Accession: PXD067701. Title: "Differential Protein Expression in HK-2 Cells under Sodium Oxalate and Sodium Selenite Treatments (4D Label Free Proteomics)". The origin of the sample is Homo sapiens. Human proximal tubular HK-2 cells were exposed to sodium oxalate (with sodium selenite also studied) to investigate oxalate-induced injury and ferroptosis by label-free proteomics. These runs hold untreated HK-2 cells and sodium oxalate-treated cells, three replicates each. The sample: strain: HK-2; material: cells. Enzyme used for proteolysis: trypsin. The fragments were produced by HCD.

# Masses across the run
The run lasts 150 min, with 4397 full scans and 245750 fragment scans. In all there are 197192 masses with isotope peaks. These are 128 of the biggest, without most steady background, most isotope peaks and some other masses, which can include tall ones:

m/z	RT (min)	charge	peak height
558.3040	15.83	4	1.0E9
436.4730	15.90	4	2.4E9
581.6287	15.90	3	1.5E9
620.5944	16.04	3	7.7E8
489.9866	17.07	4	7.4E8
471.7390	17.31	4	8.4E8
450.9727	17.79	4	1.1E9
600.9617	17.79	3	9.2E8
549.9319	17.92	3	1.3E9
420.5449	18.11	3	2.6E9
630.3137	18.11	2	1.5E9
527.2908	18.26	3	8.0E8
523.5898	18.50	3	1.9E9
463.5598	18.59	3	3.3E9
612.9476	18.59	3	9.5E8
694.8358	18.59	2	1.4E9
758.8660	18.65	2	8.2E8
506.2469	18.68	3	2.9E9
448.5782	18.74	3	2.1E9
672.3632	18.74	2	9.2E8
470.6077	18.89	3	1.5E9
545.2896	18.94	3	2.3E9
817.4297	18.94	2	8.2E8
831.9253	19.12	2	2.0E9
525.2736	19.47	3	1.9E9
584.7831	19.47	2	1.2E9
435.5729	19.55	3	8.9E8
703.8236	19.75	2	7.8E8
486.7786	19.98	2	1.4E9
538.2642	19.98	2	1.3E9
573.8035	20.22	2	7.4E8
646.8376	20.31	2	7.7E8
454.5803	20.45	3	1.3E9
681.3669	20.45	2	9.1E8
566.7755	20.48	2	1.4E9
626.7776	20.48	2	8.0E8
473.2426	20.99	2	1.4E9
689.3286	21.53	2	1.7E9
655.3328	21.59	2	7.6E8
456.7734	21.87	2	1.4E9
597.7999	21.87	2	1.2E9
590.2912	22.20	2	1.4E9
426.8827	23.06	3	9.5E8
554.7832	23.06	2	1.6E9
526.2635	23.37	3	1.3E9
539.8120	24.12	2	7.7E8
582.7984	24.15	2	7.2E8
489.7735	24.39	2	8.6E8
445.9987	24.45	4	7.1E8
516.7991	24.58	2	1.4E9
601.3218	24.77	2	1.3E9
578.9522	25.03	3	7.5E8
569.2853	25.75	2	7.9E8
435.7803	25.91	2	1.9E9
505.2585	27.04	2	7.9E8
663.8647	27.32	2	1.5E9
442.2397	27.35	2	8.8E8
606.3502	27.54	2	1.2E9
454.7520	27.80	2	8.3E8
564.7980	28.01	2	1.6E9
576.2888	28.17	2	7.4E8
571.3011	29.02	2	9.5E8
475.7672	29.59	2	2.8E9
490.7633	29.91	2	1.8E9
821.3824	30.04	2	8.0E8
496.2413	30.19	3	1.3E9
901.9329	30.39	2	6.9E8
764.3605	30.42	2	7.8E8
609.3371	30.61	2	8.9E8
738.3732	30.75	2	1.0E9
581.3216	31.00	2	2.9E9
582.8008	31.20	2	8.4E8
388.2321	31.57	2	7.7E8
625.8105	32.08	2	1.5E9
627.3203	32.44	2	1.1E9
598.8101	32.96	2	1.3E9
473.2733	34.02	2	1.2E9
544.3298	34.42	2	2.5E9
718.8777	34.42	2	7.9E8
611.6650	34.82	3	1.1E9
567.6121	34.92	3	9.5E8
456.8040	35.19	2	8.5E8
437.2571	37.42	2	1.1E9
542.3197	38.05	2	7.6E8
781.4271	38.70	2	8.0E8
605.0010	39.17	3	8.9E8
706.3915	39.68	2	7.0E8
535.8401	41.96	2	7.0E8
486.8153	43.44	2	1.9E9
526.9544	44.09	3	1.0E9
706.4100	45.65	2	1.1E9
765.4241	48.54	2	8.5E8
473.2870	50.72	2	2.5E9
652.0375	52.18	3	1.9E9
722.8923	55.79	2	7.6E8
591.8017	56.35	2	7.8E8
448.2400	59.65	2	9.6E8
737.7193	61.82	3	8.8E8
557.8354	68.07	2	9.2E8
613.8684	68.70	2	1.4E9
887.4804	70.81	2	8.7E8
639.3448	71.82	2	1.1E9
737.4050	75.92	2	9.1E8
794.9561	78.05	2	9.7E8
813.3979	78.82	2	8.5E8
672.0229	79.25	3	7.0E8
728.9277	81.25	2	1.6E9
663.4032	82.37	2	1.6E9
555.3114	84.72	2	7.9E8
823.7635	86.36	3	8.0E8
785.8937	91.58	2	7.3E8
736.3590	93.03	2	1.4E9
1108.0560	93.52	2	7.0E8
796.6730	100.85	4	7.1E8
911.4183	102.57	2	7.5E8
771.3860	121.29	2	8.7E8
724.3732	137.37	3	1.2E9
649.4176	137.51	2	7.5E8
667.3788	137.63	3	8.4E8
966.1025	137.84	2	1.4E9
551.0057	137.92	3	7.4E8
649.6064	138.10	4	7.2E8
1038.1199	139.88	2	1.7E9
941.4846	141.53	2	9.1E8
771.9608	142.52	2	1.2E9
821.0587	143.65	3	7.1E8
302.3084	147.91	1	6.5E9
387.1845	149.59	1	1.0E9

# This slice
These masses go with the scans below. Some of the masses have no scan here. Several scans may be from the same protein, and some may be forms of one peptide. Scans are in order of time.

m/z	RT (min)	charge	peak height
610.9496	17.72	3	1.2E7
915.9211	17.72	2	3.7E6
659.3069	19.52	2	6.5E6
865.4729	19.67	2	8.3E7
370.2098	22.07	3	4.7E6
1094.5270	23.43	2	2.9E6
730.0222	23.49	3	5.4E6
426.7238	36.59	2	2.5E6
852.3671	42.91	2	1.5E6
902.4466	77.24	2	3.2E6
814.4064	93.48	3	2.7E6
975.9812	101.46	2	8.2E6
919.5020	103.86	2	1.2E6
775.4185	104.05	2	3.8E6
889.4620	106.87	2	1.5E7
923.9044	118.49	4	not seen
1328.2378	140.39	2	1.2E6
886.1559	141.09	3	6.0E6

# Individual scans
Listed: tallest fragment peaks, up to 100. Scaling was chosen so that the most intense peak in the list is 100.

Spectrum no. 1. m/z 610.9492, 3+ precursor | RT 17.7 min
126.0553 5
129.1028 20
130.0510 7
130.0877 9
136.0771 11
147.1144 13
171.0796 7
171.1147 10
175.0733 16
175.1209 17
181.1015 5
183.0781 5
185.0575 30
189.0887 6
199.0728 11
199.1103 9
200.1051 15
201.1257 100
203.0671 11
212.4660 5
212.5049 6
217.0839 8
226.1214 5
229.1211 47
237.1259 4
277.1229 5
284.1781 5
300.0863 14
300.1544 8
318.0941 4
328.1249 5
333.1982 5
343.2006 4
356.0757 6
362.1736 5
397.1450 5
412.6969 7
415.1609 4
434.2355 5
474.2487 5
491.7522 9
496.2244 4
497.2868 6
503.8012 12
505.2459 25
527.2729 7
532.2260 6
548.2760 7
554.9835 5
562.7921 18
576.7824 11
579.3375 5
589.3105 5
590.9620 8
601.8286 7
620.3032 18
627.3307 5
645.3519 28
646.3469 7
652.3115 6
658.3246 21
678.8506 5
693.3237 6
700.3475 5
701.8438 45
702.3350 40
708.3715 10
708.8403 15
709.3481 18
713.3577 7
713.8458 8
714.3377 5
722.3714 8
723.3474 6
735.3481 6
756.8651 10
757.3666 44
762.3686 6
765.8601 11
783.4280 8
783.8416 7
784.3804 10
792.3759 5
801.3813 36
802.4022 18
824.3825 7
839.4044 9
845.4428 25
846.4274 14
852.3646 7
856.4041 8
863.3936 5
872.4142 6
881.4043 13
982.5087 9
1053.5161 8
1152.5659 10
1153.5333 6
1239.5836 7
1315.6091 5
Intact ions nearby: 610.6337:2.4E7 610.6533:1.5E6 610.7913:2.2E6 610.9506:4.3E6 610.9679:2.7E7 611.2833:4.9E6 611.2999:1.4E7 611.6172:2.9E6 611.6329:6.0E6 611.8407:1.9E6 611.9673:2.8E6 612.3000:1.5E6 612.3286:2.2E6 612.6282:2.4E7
Explained peaks:
- y1, 147.1144
- y2, 333.1982
- y3, 434.2355
- y4, 548.2760
- y7, 839.4044
- y10, 1152.5659
- y10(2+), 576.7824
- y11, 1315.6091
- y11(2+), 658.3246
- y12(2+), 708.8403
- y13(2+), 757.3666
- y13(3+), 505.2459
- b2, 203.0671
- b3, 318.0941
- y1-H2O, 129.1028
- y1-NH3, 130.0877
- y5-H2O, 627.3307
- b2-H2O, 185.0575
- b3-H2O, 300.0863
- a2, 175.0733
- int. PTY, 362.1736
- imm(Y), 136.0771
- y12(2+) M+1, 709.3481
Peptide candidates:
1. DSDPTYGQQGHPNTWK [0.99]

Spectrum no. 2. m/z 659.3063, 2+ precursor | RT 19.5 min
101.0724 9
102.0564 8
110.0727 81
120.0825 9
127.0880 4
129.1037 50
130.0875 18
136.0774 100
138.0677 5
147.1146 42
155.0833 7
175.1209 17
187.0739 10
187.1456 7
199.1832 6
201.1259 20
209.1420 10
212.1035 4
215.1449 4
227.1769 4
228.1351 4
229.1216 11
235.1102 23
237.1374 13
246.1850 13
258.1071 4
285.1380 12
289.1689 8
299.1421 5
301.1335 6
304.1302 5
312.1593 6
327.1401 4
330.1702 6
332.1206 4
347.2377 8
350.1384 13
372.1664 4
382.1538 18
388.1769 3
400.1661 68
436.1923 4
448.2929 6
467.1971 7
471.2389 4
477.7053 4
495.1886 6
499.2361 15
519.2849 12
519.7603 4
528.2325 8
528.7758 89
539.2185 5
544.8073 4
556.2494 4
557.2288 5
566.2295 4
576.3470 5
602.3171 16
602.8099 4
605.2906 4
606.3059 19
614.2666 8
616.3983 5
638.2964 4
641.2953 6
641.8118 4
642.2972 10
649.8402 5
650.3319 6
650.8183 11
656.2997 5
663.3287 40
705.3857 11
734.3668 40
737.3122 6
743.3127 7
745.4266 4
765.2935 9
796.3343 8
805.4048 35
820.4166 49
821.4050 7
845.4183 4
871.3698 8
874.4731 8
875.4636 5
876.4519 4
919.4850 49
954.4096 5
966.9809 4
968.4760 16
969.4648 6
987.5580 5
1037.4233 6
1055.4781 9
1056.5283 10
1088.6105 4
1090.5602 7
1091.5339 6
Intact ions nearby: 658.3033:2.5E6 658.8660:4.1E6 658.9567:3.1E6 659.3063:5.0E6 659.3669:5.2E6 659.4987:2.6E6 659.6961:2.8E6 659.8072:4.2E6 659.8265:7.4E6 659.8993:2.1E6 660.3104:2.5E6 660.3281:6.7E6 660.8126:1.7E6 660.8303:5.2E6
Explained peaks:
- y1, 175.1209
- y3, 289.1689
- y6, 606.3059
- y7, 663.3287
- y8, 734.3668
- y9, 805.4048
- y10, 968.4760
- b2, 187.0739
- b3, 350.1384
- b4-H2O, 495.1886
- b5-H2O, 566.2295
- a1, 102.0564
- int. GPG, 212.1035
- imm(Y), 136.0774
Peptide candidates:
1. EGYYAAGPGYGGR [0.99]

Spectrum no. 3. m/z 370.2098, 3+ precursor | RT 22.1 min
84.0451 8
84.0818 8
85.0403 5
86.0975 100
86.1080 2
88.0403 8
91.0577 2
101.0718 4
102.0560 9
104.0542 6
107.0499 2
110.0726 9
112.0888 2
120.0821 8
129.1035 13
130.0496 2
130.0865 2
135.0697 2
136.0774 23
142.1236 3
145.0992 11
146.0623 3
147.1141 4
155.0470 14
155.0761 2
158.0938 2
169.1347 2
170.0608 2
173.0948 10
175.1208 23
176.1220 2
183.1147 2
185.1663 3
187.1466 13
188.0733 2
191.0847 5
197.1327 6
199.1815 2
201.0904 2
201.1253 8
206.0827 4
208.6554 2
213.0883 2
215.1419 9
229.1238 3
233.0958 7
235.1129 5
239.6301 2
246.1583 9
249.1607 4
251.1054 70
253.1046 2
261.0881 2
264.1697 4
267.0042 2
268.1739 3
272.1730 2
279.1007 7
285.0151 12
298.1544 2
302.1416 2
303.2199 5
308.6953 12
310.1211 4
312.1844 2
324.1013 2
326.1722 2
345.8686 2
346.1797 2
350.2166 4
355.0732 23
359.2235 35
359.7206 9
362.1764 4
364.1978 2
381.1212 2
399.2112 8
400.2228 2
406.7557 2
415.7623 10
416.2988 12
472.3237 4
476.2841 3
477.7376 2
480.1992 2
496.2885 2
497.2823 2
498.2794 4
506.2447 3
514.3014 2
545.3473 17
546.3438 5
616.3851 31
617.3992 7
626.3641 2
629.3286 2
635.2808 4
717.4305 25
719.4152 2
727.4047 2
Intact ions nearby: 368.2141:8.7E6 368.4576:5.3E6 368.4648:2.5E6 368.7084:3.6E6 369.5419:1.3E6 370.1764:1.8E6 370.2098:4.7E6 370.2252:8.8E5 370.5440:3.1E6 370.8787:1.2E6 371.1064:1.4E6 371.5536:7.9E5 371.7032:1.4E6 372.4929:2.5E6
Explained peaks: no assignments
Peptide candidates: no peptide assigned

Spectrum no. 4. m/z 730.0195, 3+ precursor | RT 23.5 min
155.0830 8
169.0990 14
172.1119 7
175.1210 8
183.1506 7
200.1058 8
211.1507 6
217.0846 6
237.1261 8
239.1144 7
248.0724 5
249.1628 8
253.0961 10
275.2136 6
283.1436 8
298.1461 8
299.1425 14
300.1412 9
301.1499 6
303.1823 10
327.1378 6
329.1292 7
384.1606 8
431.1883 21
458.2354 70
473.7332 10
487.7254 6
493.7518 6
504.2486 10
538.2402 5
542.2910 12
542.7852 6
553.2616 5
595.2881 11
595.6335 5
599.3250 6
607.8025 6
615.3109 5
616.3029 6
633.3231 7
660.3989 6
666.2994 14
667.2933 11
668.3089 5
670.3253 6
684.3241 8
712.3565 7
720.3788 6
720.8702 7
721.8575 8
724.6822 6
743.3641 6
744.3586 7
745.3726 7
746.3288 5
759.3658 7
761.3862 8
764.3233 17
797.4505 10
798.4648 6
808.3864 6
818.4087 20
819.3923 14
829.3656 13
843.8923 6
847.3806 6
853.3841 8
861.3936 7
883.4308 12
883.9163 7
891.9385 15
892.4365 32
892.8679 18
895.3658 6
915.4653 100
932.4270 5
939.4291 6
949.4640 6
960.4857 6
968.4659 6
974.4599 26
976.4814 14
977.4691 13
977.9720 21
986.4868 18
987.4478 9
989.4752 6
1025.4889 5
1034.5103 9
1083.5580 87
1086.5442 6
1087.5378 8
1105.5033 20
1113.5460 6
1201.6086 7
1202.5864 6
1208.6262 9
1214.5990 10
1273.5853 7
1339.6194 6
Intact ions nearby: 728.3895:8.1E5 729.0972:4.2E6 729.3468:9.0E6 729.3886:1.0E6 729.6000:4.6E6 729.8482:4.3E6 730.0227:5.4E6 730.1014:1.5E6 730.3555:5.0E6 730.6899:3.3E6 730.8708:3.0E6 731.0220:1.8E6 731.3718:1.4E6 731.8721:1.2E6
Explained peaks:
- y1, 175.1210
- y5, 633.3231
- y6, 761.3862
- y7, 818.4087
- y8, 915.4653
- y8(2+), 458.2354
- y9(2+), 493.7518
- y10, 1083.5580
- y11, 1214.5990
- y11(2+), 607.8025
- b2, 248.0724
- b6, 764.3233
- b7(2+), 431.1883
- b8, 974.4599
- b8(2+), 487.7254
- b9, 1105.5033
- b11, 1273.5853
- y5-H2O, 615.3109
- y5-NH3, 616.3029
- y6-NH3, 744.3586
- b3-H2O, 329.1292
- int. PG, 155.0830
- int. PA, 169.0990
- int. PGQ, 283.1436
- int. MPA, 300.1412
Peptide candidates:
1. C[Carbamidomethyl]SVC[Carbamidomethyl]KEPIMPAPGQEETVR [0.99]

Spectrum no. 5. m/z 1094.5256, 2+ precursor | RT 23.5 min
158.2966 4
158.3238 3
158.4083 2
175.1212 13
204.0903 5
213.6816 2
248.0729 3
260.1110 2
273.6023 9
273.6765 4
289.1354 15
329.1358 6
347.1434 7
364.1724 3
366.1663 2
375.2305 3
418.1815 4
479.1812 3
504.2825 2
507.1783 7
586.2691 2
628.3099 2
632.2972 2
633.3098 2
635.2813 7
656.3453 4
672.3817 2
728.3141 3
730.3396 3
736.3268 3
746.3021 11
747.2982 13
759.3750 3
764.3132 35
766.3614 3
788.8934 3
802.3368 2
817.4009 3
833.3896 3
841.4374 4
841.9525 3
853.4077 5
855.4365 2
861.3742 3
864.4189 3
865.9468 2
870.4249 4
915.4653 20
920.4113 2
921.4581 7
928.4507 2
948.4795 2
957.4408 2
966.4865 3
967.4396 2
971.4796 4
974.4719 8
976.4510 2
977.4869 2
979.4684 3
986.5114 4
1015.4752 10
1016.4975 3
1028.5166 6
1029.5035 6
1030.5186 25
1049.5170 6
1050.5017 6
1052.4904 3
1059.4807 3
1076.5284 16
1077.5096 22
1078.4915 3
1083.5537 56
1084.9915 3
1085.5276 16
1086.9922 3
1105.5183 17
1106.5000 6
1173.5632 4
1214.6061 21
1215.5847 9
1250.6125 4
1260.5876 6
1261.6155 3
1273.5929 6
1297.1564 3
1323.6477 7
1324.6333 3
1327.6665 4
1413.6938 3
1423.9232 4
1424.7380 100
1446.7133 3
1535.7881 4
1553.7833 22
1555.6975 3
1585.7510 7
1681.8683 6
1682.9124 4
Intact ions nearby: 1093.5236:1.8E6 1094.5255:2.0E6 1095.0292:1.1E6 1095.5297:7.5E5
The same neutral mass as scan 4, at another charge and at about the same time. Recurring here: scan 4's b6, b8, b9, b11, y1, y8, y10 and y11.
Explained peaks:
- y1, 175.1212
- y3, 375.2305
- y4, 504.2825
- y8, 915.4653
- y9, 986.5114
- y10, 1083.5537
- y11, 1214.6061
- y12, 1327.6665
- y13, 1424.7380
- y14, 1553.7833
- y15, 1681.8683
- y15(2+), 841.4374
- y16(2+), 921.4581
- b2, 248.0729
- b3, 347.1434
- b4, 507.1783
- b5, 635.2813
- b6, 764.3132
- b7, 861.3742
- b8, 974.4719
- b9, 1105.5183
- b11, 1273.5929
- b14, 1555.6975
- y14-H2O, 1535.7881
- b3-H2O, 329.1358
- b6-H2O, 746.3021
- b6-NH3, 747.2982
- b8-NH3, 957.4408
- a4, 479.1812
- precursor-H2O(2+), 1085.5276
- int. VC[Carbamidomethyl], 260.1110
- int. C[Carbamidomethyl]K, 289.1354
- int. C[Carbamidomethyl]KE, 418.1815
Peptide candidates:
1. C[Carbamidomethyl]SVC[Carbamidomethyl]KEPIMPAPGQEETVR [0.99]

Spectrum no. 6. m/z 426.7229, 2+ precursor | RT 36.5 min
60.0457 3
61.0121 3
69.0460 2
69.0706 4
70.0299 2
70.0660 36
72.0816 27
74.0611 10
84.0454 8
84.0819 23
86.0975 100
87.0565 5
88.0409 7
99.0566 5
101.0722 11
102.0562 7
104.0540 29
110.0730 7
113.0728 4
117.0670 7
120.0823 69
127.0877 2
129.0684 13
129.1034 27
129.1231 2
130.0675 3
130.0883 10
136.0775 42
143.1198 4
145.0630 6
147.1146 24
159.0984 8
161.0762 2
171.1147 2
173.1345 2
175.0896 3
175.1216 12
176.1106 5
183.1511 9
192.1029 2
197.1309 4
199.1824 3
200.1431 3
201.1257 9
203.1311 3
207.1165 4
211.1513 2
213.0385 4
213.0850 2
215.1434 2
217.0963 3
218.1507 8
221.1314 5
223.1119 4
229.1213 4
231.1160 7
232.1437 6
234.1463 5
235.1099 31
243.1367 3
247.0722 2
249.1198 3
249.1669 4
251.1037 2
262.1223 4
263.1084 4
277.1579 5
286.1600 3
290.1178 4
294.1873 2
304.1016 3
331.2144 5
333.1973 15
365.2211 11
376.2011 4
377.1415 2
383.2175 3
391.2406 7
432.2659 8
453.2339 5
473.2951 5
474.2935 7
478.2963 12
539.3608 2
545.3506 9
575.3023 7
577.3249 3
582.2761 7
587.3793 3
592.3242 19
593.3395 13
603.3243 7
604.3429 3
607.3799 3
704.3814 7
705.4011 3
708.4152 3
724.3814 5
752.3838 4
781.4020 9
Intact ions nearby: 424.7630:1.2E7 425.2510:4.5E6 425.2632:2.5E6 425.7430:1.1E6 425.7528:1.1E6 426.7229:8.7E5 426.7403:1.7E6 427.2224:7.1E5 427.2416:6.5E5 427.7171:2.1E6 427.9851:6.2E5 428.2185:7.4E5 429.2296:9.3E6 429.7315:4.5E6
Explained peaks:
- y1, 147.1146
- y2, 218.1507
- y3, 365.2211
- y4, 478.2963
- y5, 593.3395
- y6, 724.3814
- y7, 781.4020
- b2, 129.0684
- y1-H2O, 129.1034
- y1-NH3, 130.0883
- y2-H2O, 200.1431
- y2-NH3, 201.1257
- a2, 101.0722
- int. GMD, 304.1016
- imm(K-NH3), 84.0819
- imm(L/I), 86.0975
- imm(D), 88.0409
- imm(M), 104.0540
- imm(F), 120.0823
Peptide candidates:
1. AGMDIFAK [0.99]

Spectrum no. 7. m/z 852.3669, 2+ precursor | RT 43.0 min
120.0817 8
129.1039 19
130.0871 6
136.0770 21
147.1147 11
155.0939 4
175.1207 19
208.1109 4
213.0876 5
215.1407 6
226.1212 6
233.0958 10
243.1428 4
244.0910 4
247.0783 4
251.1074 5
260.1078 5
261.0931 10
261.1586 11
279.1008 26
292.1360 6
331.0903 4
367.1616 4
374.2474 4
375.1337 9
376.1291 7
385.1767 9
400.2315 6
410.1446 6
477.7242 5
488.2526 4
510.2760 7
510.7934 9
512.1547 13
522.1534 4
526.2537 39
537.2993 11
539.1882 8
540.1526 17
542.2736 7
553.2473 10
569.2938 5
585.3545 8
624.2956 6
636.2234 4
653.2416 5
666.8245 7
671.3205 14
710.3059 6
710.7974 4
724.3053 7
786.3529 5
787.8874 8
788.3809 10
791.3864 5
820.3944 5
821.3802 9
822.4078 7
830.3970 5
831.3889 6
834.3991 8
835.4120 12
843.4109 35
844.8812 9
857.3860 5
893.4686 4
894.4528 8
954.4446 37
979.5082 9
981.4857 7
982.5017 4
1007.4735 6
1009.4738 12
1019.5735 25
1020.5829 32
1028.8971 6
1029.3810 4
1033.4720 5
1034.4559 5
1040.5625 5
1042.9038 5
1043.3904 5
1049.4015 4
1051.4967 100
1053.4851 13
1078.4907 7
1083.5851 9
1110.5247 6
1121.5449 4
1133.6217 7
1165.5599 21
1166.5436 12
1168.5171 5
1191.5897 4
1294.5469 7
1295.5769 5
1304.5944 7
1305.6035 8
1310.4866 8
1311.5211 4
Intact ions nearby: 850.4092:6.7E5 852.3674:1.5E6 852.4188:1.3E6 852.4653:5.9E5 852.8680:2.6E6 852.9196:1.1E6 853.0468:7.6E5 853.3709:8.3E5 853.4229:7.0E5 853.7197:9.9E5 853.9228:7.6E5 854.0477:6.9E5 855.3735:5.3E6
Explained peaks:
- y1, 175.1207
- y4, 542.2736
- y5, 671.3205
- y6, 786.3529
- y7, 857.3860
- y8, 954.4446
- y8(2+), 477.7242
- y9, 1051.4967
- y9(2+), 526.2537
- y10, 1165.5599
- b2, 279.1008
- b3, 410.1446
- b4, 539.1882
- b5, 653.2416
- y9-H2O, 1033.4720
- y9-NH3, 1034.4559
- b2-H2O, 261.0931
- a2, 251.1074
- imm(F), 120.0817
- imm(Y), 136.0770
Peptide candidates:
1. YDMENPPADEYFGR [0.99]

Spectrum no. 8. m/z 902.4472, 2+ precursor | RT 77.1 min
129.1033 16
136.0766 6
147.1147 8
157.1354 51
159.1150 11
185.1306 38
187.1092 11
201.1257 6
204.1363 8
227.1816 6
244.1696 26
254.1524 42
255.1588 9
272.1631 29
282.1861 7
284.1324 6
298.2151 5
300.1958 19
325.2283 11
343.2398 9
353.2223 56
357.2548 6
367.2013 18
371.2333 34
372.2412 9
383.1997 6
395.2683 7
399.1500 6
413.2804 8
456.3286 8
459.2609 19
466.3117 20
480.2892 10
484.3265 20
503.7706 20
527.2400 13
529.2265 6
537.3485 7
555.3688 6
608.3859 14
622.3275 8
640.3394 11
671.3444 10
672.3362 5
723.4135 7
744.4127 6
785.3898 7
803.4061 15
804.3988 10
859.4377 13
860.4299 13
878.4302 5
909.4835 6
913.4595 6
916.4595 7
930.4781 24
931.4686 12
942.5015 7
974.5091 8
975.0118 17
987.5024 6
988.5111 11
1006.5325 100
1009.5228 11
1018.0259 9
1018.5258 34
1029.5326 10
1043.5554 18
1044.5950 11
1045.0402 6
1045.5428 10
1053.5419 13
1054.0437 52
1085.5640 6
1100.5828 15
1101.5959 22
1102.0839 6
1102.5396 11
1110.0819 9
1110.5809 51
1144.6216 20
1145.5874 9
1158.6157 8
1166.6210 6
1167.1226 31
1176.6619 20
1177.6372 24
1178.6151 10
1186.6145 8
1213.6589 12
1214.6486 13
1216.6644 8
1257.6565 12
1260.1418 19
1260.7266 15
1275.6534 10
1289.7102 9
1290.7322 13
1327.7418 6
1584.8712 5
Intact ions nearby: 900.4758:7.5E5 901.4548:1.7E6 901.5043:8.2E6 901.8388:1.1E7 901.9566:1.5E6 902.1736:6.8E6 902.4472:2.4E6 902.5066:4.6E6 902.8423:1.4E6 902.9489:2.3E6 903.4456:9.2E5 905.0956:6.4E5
Explained peaks:
- y1, 147.1147
- y2, 244.1696
- y3, 357.2548
- y6, 744.4127
- y7, 859.4377
- y8, 930.4781
- y9, 1043.5554
- y10, 1144.6216
- y11, 1275.6534
- b5, 529.2265
- y1-H2O, 129.1033
- y8-NH3, 913.4595
- y11-H2O, 1257.6565
- a2, 201.1257
Peptide candidates:
1. LDGNEMTLADC[Carbamidomethyl]NLLPK [0.90]

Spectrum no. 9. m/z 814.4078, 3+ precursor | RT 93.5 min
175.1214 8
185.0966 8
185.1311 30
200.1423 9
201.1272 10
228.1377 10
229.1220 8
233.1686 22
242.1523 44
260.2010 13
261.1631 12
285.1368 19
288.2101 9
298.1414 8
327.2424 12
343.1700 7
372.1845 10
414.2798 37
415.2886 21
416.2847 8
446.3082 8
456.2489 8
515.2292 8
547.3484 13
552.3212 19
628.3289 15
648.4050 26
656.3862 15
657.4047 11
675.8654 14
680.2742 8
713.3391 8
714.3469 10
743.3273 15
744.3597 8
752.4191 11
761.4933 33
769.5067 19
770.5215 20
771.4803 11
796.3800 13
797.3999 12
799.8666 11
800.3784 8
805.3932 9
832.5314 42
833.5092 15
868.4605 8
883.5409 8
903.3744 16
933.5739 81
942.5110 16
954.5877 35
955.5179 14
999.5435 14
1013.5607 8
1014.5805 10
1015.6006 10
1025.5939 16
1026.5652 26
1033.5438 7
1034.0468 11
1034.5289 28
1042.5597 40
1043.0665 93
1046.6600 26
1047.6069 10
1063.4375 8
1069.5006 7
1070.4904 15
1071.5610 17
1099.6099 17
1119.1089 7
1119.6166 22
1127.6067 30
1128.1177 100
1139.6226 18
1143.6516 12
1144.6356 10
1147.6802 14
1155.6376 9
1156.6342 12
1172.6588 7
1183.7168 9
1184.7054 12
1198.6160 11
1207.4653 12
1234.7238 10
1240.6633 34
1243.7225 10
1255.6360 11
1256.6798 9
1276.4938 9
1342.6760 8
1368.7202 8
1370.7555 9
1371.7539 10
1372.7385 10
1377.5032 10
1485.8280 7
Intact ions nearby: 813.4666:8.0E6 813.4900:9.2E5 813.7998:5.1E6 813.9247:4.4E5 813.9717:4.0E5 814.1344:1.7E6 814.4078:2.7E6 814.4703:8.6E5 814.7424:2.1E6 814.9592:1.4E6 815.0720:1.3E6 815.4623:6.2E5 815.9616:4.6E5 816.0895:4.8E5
Explained peaks:
- y2, 260.2010
- y4, 446.3082
- y5, 547.3484
- y6, 648.4050
- y7, 761.4933
- y8, 832.5314
- y9, 933.5739
- y10, 1046.6600
- y11, 1147.6802
- y12, 1234.7238
- b2, 285.1368
- b4, 515.2292
- b6, 743.3273
- b7, 903.3744
- b10, 1207.4653
- y20-NH3(2+), 1070.4904
- b11-H2O, 1276.4938
- b12-H2O, 1377.5032
Peptide candidates:
1. FHETLDC[Carbamidomethyl]C[Carbamidomethyl]GSSTLTALTTSVLK [0.99]

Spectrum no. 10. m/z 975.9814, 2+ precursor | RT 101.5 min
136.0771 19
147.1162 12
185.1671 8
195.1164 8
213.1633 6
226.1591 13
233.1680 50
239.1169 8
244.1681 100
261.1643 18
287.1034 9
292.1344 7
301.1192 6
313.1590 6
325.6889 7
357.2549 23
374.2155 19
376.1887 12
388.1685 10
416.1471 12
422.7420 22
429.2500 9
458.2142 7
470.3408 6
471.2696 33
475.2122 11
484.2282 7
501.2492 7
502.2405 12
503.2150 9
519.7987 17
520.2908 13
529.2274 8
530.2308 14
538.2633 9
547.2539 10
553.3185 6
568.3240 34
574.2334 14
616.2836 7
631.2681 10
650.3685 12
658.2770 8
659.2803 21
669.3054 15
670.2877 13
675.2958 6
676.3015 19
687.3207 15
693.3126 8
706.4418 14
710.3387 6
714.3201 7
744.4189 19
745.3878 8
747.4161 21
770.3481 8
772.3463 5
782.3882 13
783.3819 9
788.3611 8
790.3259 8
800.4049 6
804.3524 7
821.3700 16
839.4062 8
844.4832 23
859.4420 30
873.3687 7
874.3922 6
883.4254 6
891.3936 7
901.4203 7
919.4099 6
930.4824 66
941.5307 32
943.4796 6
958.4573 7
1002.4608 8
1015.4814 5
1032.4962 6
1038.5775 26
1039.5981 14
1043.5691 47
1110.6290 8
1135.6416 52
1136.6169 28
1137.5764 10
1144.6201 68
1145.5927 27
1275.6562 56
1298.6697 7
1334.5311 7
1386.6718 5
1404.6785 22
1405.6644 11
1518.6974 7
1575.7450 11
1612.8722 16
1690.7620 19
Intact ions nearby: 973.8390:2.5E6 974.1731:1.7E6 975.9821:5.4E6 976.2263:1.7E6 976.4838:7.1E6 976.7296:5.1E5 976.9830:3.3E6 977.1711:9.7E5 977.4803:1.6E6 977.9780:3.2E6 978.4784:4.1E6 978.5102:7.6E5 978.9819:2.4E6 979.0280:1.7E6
Relative to scan 8, the neutral mass is about 147.07 Da heavier. The peaks in common include scan 8's y2, y3, y6, y7, y8, y9, y10 and y11. Moved by the same mass: that scan's b5 to 676.3015 (b6 here).
Explained peaks:
- y1, 147.1162
- y2, 244.1681
- y3, 357.2549
- y4, 470.3408
- y6, 744.4189
- y7, 859.4420
- y8, 930.4824
- y9, 1043.5691
- y10, 1144.6201
- y11, 1275.6562
- y12, 1404.6785
- y14, 1575.7450
- y15, 1690.7620
- b2, 261.1643
- b3, 376.1887
- b5, 547.2539
- b6, 676.3015
- y2-H2O, 226.1591
- y12-H2O, 1386.6718
- b5-NH3, 530.2308
- b6-H2O, 658.2770
- b6-NH3, 659.2803
- b7-NH3, 790.3259
- a2, 233.1680
- int. DGN, 287.1034
- int. GNE, 301.1192
- int. C[Carbamidomethyl]NL, 388.1685
- int. DGNE, 416.1471
Peptide candidates:
1. FLDGNEMTLADC[Carbamidomethyl]NLLPK [0.99]

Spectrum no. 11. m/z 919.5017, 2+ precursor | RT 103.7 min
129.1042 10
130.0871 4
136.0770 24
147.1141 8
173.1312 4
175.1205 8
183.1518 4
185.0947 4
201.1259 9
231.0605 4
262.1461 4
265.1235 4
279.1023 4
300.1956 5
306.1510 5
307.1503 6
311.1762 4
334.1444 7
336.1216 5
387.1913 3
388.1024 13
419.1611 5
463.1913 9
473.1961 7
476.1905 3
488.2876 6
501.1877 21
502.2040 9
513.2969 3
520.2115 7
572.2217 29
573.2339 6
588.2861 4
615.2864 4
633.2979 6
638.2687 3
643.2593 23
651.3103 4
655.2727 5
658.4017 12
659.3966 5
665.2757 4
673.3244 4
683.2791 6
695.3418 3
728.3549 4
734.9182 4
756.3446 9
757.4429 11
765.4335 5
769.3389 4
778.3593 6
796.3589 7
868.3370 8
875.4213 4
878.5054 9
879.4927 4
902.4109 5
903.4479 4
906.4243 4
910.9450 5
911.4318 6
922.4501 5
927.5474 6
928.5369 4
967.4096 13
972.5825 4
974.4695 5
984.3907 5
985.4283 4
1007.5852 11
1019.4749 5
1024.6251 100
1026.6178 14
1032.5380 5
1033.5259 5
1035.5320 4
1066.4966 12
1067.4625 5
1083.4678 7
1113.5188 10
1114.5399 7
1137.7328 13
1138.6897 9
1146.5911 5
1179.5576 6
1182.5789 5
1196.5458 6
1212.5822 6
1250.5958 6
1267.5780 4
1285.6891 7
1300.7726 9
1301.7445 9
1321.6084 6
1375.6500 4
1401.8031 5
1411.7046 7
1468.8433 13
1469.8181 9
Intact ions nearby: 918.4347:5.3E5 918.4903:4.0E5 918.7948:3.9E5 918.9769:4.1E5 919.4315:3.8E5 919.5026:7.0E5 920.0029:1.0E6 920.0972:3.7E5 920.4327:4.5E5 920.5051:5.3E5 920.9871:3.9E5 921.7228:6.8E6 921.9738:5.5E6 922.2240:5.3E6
Explained peaks:
- y1, 147.1141
- y4, 488.2876
- y6, 658.4017
- y7, 757.4429
- y9, 927.5474
- y10, 1024.6251
- y12, 1300.7726
- y13, 1401.8031
- b2, 279.1023
- b3, 336.1216
- b8, 911.4318
- y1-H2O, 129.1042
- y1-NH3, 130.0871
- y10-NH3, 1007.5852
- b4-H2O, 419.1611
- b5-H2O, 520.2115
- b6-H2O, 683.2791
- b7-H2O, 796.3589
- imm(Y), 136.0770
Peptide candidates:
1. YDGTTYLPGIVGLNNIK [0.99]

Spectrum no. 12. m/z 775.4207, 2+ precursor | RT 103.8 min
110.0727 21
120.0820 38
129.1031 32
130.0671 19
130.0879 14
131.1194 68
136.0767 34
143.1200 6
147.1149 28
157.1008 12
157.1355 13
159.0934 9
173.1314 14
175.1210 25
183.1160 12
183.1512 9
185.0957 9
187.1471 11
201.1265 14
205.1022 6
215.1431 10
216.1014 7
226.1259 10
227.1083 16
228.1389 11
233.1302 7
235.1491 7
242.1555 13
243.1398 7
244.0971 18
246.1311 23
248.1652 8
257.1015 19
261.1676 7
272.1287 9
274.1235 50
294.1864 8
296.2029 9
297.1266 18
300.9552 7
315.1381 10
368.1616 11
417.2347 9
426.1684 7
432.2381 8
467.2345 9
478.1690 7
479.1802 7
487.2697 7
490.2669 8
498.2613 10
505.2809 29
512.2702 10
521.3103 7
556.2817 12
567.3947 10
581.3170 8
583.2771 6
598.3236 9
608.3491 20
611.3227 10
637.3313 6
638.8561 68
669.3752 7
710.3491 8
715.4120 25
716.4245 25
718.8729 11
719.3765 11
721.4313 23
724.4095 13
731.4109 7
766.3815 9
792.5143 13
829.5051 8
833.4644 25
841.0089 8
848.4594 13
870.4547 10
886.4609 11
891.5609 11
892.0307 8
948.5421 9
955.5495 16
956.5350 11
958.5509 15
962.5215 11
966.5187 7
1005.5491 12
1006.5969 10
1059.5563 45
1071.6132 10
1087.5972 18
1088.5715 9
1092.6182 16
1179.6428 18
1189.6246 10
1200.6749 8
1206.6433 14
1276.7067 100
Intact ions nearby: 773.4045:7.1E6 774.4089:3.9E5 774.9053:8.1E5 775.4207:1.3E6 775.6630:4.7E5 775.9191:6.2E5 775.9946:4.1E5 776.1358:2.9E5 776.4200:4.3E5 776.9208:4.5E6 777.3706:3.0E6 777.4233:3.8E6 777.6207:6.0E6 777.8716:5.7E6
Explained peaks:
- y1, 147.1149
- y2, 294.1864
- y4, 521.3103
- y5, 608.3491
- y6, 721.4313
- y10, 1092.6182
- y11, 1179.6428
- y12, 1276.7067
- y12(2+), 638.8561
- y13(2+), 718.8729
- b2, 274.1235
- y1-H2O, 129.1031
- y1-NH3, 130.0879
- y11-H2O(2+), 581.3170
- y13-NH3(2+), 710.3491
- a2, 246.1311
- int. PSGSNI, 556.2817
- imm(F), 120.0820
- y13(2+) M+1, 719.3765
Peptide candidates:
1. LC[Carbamidomethyl]PSGSNIISNLFK [0.99]

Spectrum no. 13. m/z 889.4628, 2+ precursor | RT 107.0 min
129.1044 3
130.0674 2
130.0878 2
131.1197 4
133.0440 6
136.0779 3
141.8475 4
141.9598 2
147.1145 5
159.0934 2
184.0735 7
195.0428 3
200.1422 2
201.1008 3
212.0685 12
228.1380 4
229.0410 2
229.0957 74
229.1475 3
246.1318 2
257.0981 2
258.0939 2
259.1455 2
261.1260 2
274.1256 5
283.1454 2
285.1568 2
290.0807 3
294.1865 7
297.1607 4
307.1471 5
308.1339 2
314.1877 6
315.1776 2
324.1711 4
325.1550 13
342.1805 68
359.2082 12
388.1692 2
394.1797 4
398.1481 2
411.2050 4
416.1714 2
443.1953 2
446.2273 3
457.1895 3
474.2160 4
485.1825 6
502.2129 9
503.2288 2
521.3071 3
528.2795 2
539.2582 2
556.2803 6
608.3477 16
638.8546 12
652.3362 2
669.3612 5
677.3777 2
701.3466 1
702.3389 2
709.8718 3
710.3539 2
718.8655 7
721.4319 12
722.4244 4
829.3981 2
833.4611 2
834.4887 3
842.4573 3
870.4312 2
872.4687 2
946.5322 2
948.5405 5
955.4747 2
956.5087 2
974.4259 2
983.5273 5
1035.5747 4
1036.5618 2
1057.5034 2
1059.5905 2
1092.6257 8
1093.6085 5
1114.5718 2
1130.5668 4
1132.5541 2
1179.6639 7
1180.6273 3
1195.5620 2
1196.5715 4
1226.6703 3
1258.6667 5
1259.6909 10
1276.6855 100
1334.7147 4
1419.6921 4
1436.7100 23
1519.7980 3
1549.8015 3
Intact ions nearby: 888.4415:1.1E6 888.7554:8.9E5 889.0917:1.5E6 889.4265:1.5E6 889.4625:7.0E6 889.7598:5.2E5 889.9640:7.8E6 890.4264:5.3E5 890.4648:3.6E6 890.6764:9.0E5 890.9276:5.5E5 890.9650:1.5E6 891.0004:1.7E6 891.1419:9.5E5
Against scan 12, the neutral mass is about 228.08 Da heavier. The peaks in common include scan 12's y4, y5, y6, y10, y11, y12, y12(2+) and y13(2+). Moved by the same mass: scan 12's b2 to 502.2129 (b4 here).
Explained peaks:
- y1, 147.1145
- y2, 294.1865
- y4, 521.3071
- y5, 608.3477
- y6, 721.4319
- y8, 948.5405
- y9, 1035.5747
- y10, 1092.6257
- y11, 1179.6639
- y12, 1276.6855
- y12(2+), 638.8546
- y13, 1436.7100
- y13(2+), 718.8655
- y14, 1549.8015
- b2, 229.0957
- b3, 342.1805
- b4, 502.2129
- b10, 1057.5034
- y1-H2O, 129.1044
- y1-NH3, 130.0878
- y12-H2O, 1258.6667
- y12-NH3, 1259.6909
- y13-NH3, 1419.6921
- y13-H2O(2+), 709.8718
- y13-NH3(2+), 710.3539
- b2-NH3, 212.0685
- b3-H2O, 324.1711
- b3-NH3, 325.1550
- b4-NH3, 485.1825
- a2, 201.1008
- a3, 314.1877
- a4, 474.2160
- int. NL-CO, 200.1422
- int. NL, 228.1380
- int. LC[Carbamidomethyl]-CO, 246.1318
- int. C[Carbamidomethyl]P, 258.0939
- int. LC[Carbamidomethyl], 274.1256
- int. NLC[Carbamidomethyl], 388.1692
- int. PSGSN, 443.1953
- int. PSGSNI, 556.2803
- imm(C(cam)), 133.0440
Peptide candidates:
1. NNLC[Carbamidomethyl]PSGSNIISNLFK [0.99]

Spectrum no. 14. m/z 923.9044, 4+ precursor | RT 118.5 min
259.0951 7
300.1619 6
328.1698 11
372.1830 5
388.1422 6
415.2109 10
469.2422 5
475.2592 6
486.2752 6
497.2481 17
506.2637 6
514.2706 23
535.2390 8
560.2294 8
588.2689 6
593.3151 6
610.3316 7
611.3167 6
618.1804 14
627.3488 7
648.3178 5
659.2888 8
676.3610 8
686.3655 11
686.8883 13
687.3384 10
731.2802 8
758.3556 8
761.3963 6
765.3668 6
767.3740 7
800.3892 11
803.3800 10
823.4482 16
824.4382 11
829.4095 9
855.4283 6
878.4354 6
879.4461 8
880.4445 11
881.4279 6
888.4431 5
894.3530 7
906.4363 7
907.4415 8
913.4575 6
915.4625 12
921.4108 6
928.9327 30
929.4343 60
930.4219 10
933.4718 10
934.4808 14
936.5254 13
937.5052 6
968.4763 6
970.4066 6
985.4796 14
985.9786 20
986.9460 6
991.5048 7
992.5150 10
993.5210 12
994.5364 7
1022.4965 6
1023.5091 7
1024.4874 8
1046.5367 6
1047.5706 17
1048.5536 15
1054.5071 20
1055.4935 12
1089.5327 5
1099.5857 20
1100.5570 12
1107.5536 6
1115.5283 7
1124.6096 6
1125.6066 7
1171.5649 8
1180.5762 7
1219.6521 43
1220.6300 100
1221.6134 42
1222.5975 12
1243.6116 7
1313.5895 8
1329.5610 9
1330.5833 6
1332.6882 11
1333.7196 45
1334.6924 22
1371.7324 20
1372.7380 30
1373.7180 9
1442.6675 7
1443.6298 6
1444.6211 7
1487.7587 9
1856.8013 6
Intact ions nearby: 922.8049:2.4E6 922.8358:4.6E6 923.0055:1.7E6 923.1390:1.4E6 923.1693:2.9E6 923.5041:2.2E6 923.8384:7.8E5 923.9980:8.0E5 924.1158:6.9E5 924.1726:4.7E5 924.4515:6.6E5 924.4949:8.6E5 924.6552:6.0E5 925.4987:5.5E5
Explained peaks:
- y4, 535.2390
- y5, 648.3178
- y6, 761.3963
- y7, 921.4108
- y8, 1022.4965
- y10, 1329.5610
- y11, 1444.6211
- b6, 659.2888
Peptide candidates:
1. C[Carbamidomethyl]GENVVGEGTGC[Carbamidomethyl]TAMDQVFHVDC[Carbamidomethyl]FTC[Carbamidomethyl]IIC[Carbamidomethyl]NNK [0.60]

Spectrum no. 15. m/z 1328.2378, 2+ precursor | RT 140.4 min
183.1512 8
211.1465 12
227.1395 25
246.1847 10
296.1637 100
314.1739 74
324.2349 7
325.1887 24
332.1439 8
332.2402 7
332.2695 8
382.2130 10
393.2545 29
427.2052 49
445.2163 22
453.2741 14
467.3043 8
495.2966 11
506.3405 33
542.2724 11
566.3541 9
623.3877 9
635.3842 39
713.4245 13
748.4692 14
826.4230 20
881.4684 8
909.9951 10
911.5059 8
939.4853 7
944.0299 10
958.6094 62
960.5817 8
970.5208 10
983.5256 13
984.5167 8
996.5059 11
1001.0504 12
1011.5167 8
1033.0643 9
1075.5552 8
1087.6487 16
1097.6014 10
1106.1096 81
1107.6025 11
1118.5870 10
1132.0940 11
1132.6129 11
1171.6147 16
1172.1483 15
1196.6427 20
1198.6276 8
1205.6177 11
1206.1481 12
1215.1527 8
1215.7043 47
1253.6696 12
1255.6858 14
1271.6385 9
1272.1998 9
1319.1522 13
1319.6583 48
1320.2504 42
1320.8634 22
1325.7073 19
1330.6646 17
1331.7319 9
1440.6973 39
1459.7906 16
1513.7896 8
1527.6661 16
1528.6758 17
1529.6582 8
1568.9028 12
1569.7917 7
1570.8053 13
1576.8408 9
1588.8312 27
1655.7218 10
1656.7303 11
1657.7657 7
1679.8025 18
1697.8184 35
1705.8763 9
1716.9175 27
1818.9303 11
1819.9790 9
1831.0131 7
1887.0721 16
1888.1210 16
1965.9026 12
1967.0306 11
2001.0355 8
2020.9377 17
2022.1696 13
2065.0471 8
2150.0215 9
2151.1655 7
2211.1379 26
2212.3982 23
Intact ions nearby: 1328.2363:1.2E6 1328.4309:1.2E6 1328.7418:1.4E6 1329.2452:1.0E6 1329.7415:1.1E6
Explained peaks:
- y2, 246.1847
- y3, 393.2545
- y4, 506.3405
- y5, 635.3842
- y6, 748.4692
- y8, 958.6094
- y9, 1087.6487
- y12, 1459.7906
- y13, 1588.8312
- y14, 1716.9175
- y16, 1887.0721
- y16(2+), 944.0299
- y17(2+), 1001.0504
- y19(2+), 1106.1096
- y20(2+), 1171.6147
- y21(2+), 1215.1527
- b2, 227.1395
- b3, 314.1739
- b4, 445.2163
- b5, 542.2724
- b8, 826.4230
- b9, 939.4853
- b11, 1196.6427
- b13, 1440.6973
- b15, 1697.8184
- b19(2+), 1075.5552
- b20(2+), 1132.0940
- b21(2+), 1205.6177
- y13-H2O, 1570.8053
- y19-NH3(2+), 1097.6014
- y21-H2O(2+), 1206.1481
- b3-H2O, 296.1637
- b4-H2O, 427.2052
- b15-H2O, 1679.8025
- a9, 911.5059
- int. PL-CO, 183.1512
- int. PL, 211.1465
- int. PLN, 325.1887
- int. EPLI, 453.2741
- int. PLNGL, 495.2966
- int. PLIEL, 566.3541
- int. PLNGLK, 623.3877
- int. PLIELF, 713.4245
Peptide candidates:
1. [Acetyl]-ALSMPLNGLKEEDKEPLIELFVK [0.99]

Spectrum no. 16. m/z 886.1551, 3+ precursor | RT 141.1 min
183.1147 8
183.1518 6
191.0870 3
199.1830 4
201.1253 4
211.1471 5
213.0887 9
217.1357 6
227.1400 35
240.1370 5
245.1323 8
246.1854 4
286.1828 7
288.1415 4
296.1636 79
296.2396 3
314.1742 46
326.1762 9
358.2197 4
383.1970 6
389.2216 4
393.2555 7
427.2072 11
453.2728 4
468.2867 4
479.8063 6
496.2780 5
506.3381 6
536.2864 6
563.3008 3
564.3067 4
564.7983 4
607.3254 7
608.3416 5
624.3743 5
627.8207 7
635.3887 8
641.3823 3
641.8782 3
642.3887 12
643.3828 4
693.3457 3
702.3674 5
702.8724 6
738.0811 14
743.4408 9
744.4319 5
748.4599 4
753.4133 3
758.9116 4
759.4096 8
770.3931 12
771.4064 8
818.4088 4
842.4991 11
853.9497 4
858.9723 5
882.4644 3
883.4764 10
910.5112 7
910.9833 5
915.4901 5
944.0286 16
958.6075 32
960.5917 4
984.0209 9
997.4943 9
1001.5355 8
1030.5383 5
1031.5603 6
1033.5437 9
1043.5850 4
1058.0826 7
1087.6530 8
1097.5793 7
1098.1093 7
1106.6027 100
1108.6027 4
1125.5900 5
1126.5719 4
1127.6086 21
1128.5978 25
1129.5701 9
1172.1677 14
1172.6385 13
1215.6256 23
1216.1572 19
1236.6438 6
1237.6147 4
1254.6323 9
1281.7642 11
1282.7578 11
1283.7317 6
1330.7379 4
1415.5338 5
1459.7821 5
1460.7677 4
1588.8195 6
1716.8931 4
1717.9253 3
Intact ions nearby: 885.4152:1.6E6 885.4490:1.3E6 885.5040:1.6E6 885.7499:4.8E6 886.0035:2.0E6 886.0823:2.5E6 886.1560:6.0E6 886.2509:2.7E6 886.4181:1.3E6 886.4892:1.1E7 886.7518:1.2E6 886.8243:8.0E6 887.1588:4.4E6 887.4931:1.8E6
Explained peaks: no assignments
Peptide candidates: unknown

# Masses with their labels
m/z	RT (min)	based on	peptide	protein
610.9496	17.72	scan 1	DSDPTYGQQGHPNTWK	LPP
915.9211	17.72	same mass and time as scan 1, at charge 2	DSDPTYGQQGHPNTWK	LPP
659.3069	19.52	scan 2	EGYYAAGPGYGGR	LPP
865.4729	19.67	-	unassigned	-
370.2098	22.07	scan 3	unassigned	-
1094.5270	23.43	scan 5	C[Carbamidomethyl]SVC[Carbamidomethyl]KEPIMPAPGQEETVR	LPP
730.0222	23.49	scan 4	C[Carbamidomethyl]SVC[Carbamidomethyl]KEPIMPAPGQEETVR	LPP
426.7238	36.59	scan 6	AGMDIFAK	CLIC4
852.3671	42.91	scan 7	YDMENPPADEYFGR	LPP
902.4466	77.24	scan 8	LDGNEMTLADC[Carbamidomethyl]NLLPK	CLIC4
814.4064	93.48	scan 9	FHETLDC[Carbamidomethyl]C[Carbamidomethyl]GSSTLTALTTSVLK	CD81
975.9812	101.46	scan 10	FLDGNEMTLADC[Carbamidomethyl]NLLPK	CLIC4
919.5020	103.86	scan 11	YDGTTYLPGIVGLNNIK	USP39
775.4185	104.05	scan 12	LC[Carbamidomethyl]PSGSNIISNLFK	CD81
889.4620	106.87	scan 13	NNLC[Carbamidomethyl]PSGSNIISNLFK	CD81
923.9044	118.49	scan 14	C[Carbamidomethyl]GENVVGEGTGC[Carbamidomethyl]TAMDQVFHVDC[Carbamidomethyl]FTC[Carbamidomethyl]IIC[Carbamidomethyl]NNK (uncertain)	LPP, if the peptide is right
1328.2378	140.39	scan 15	[Acetyl]-ALSMPLNGLKEEDKEPLIELFVK	CLIC4
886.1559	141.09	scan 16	unassigned	-

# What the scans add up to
- Scans 1, 2, 4, 5 and 7: 4 peptides of Lipoma-preferred partner (LPP, Q93052). These scans cover residues 298-310, 312-327, 402-415 and 536-554 of its 612 residues. Scan 14 may belong here too.
- Scans 6, 8, 10 and 15: 4 peptides of Chloride intracellular channel protein 4 (CLIC4, Q9Y696). These scans cover residues 2-24, 117-124 and 178-194 of its 253 residues.
- Scans 9, 12 and 13: 3 peptides of CD81 antigen (CD81, P60033). These scans cover residues 150-187 of its 236 residues.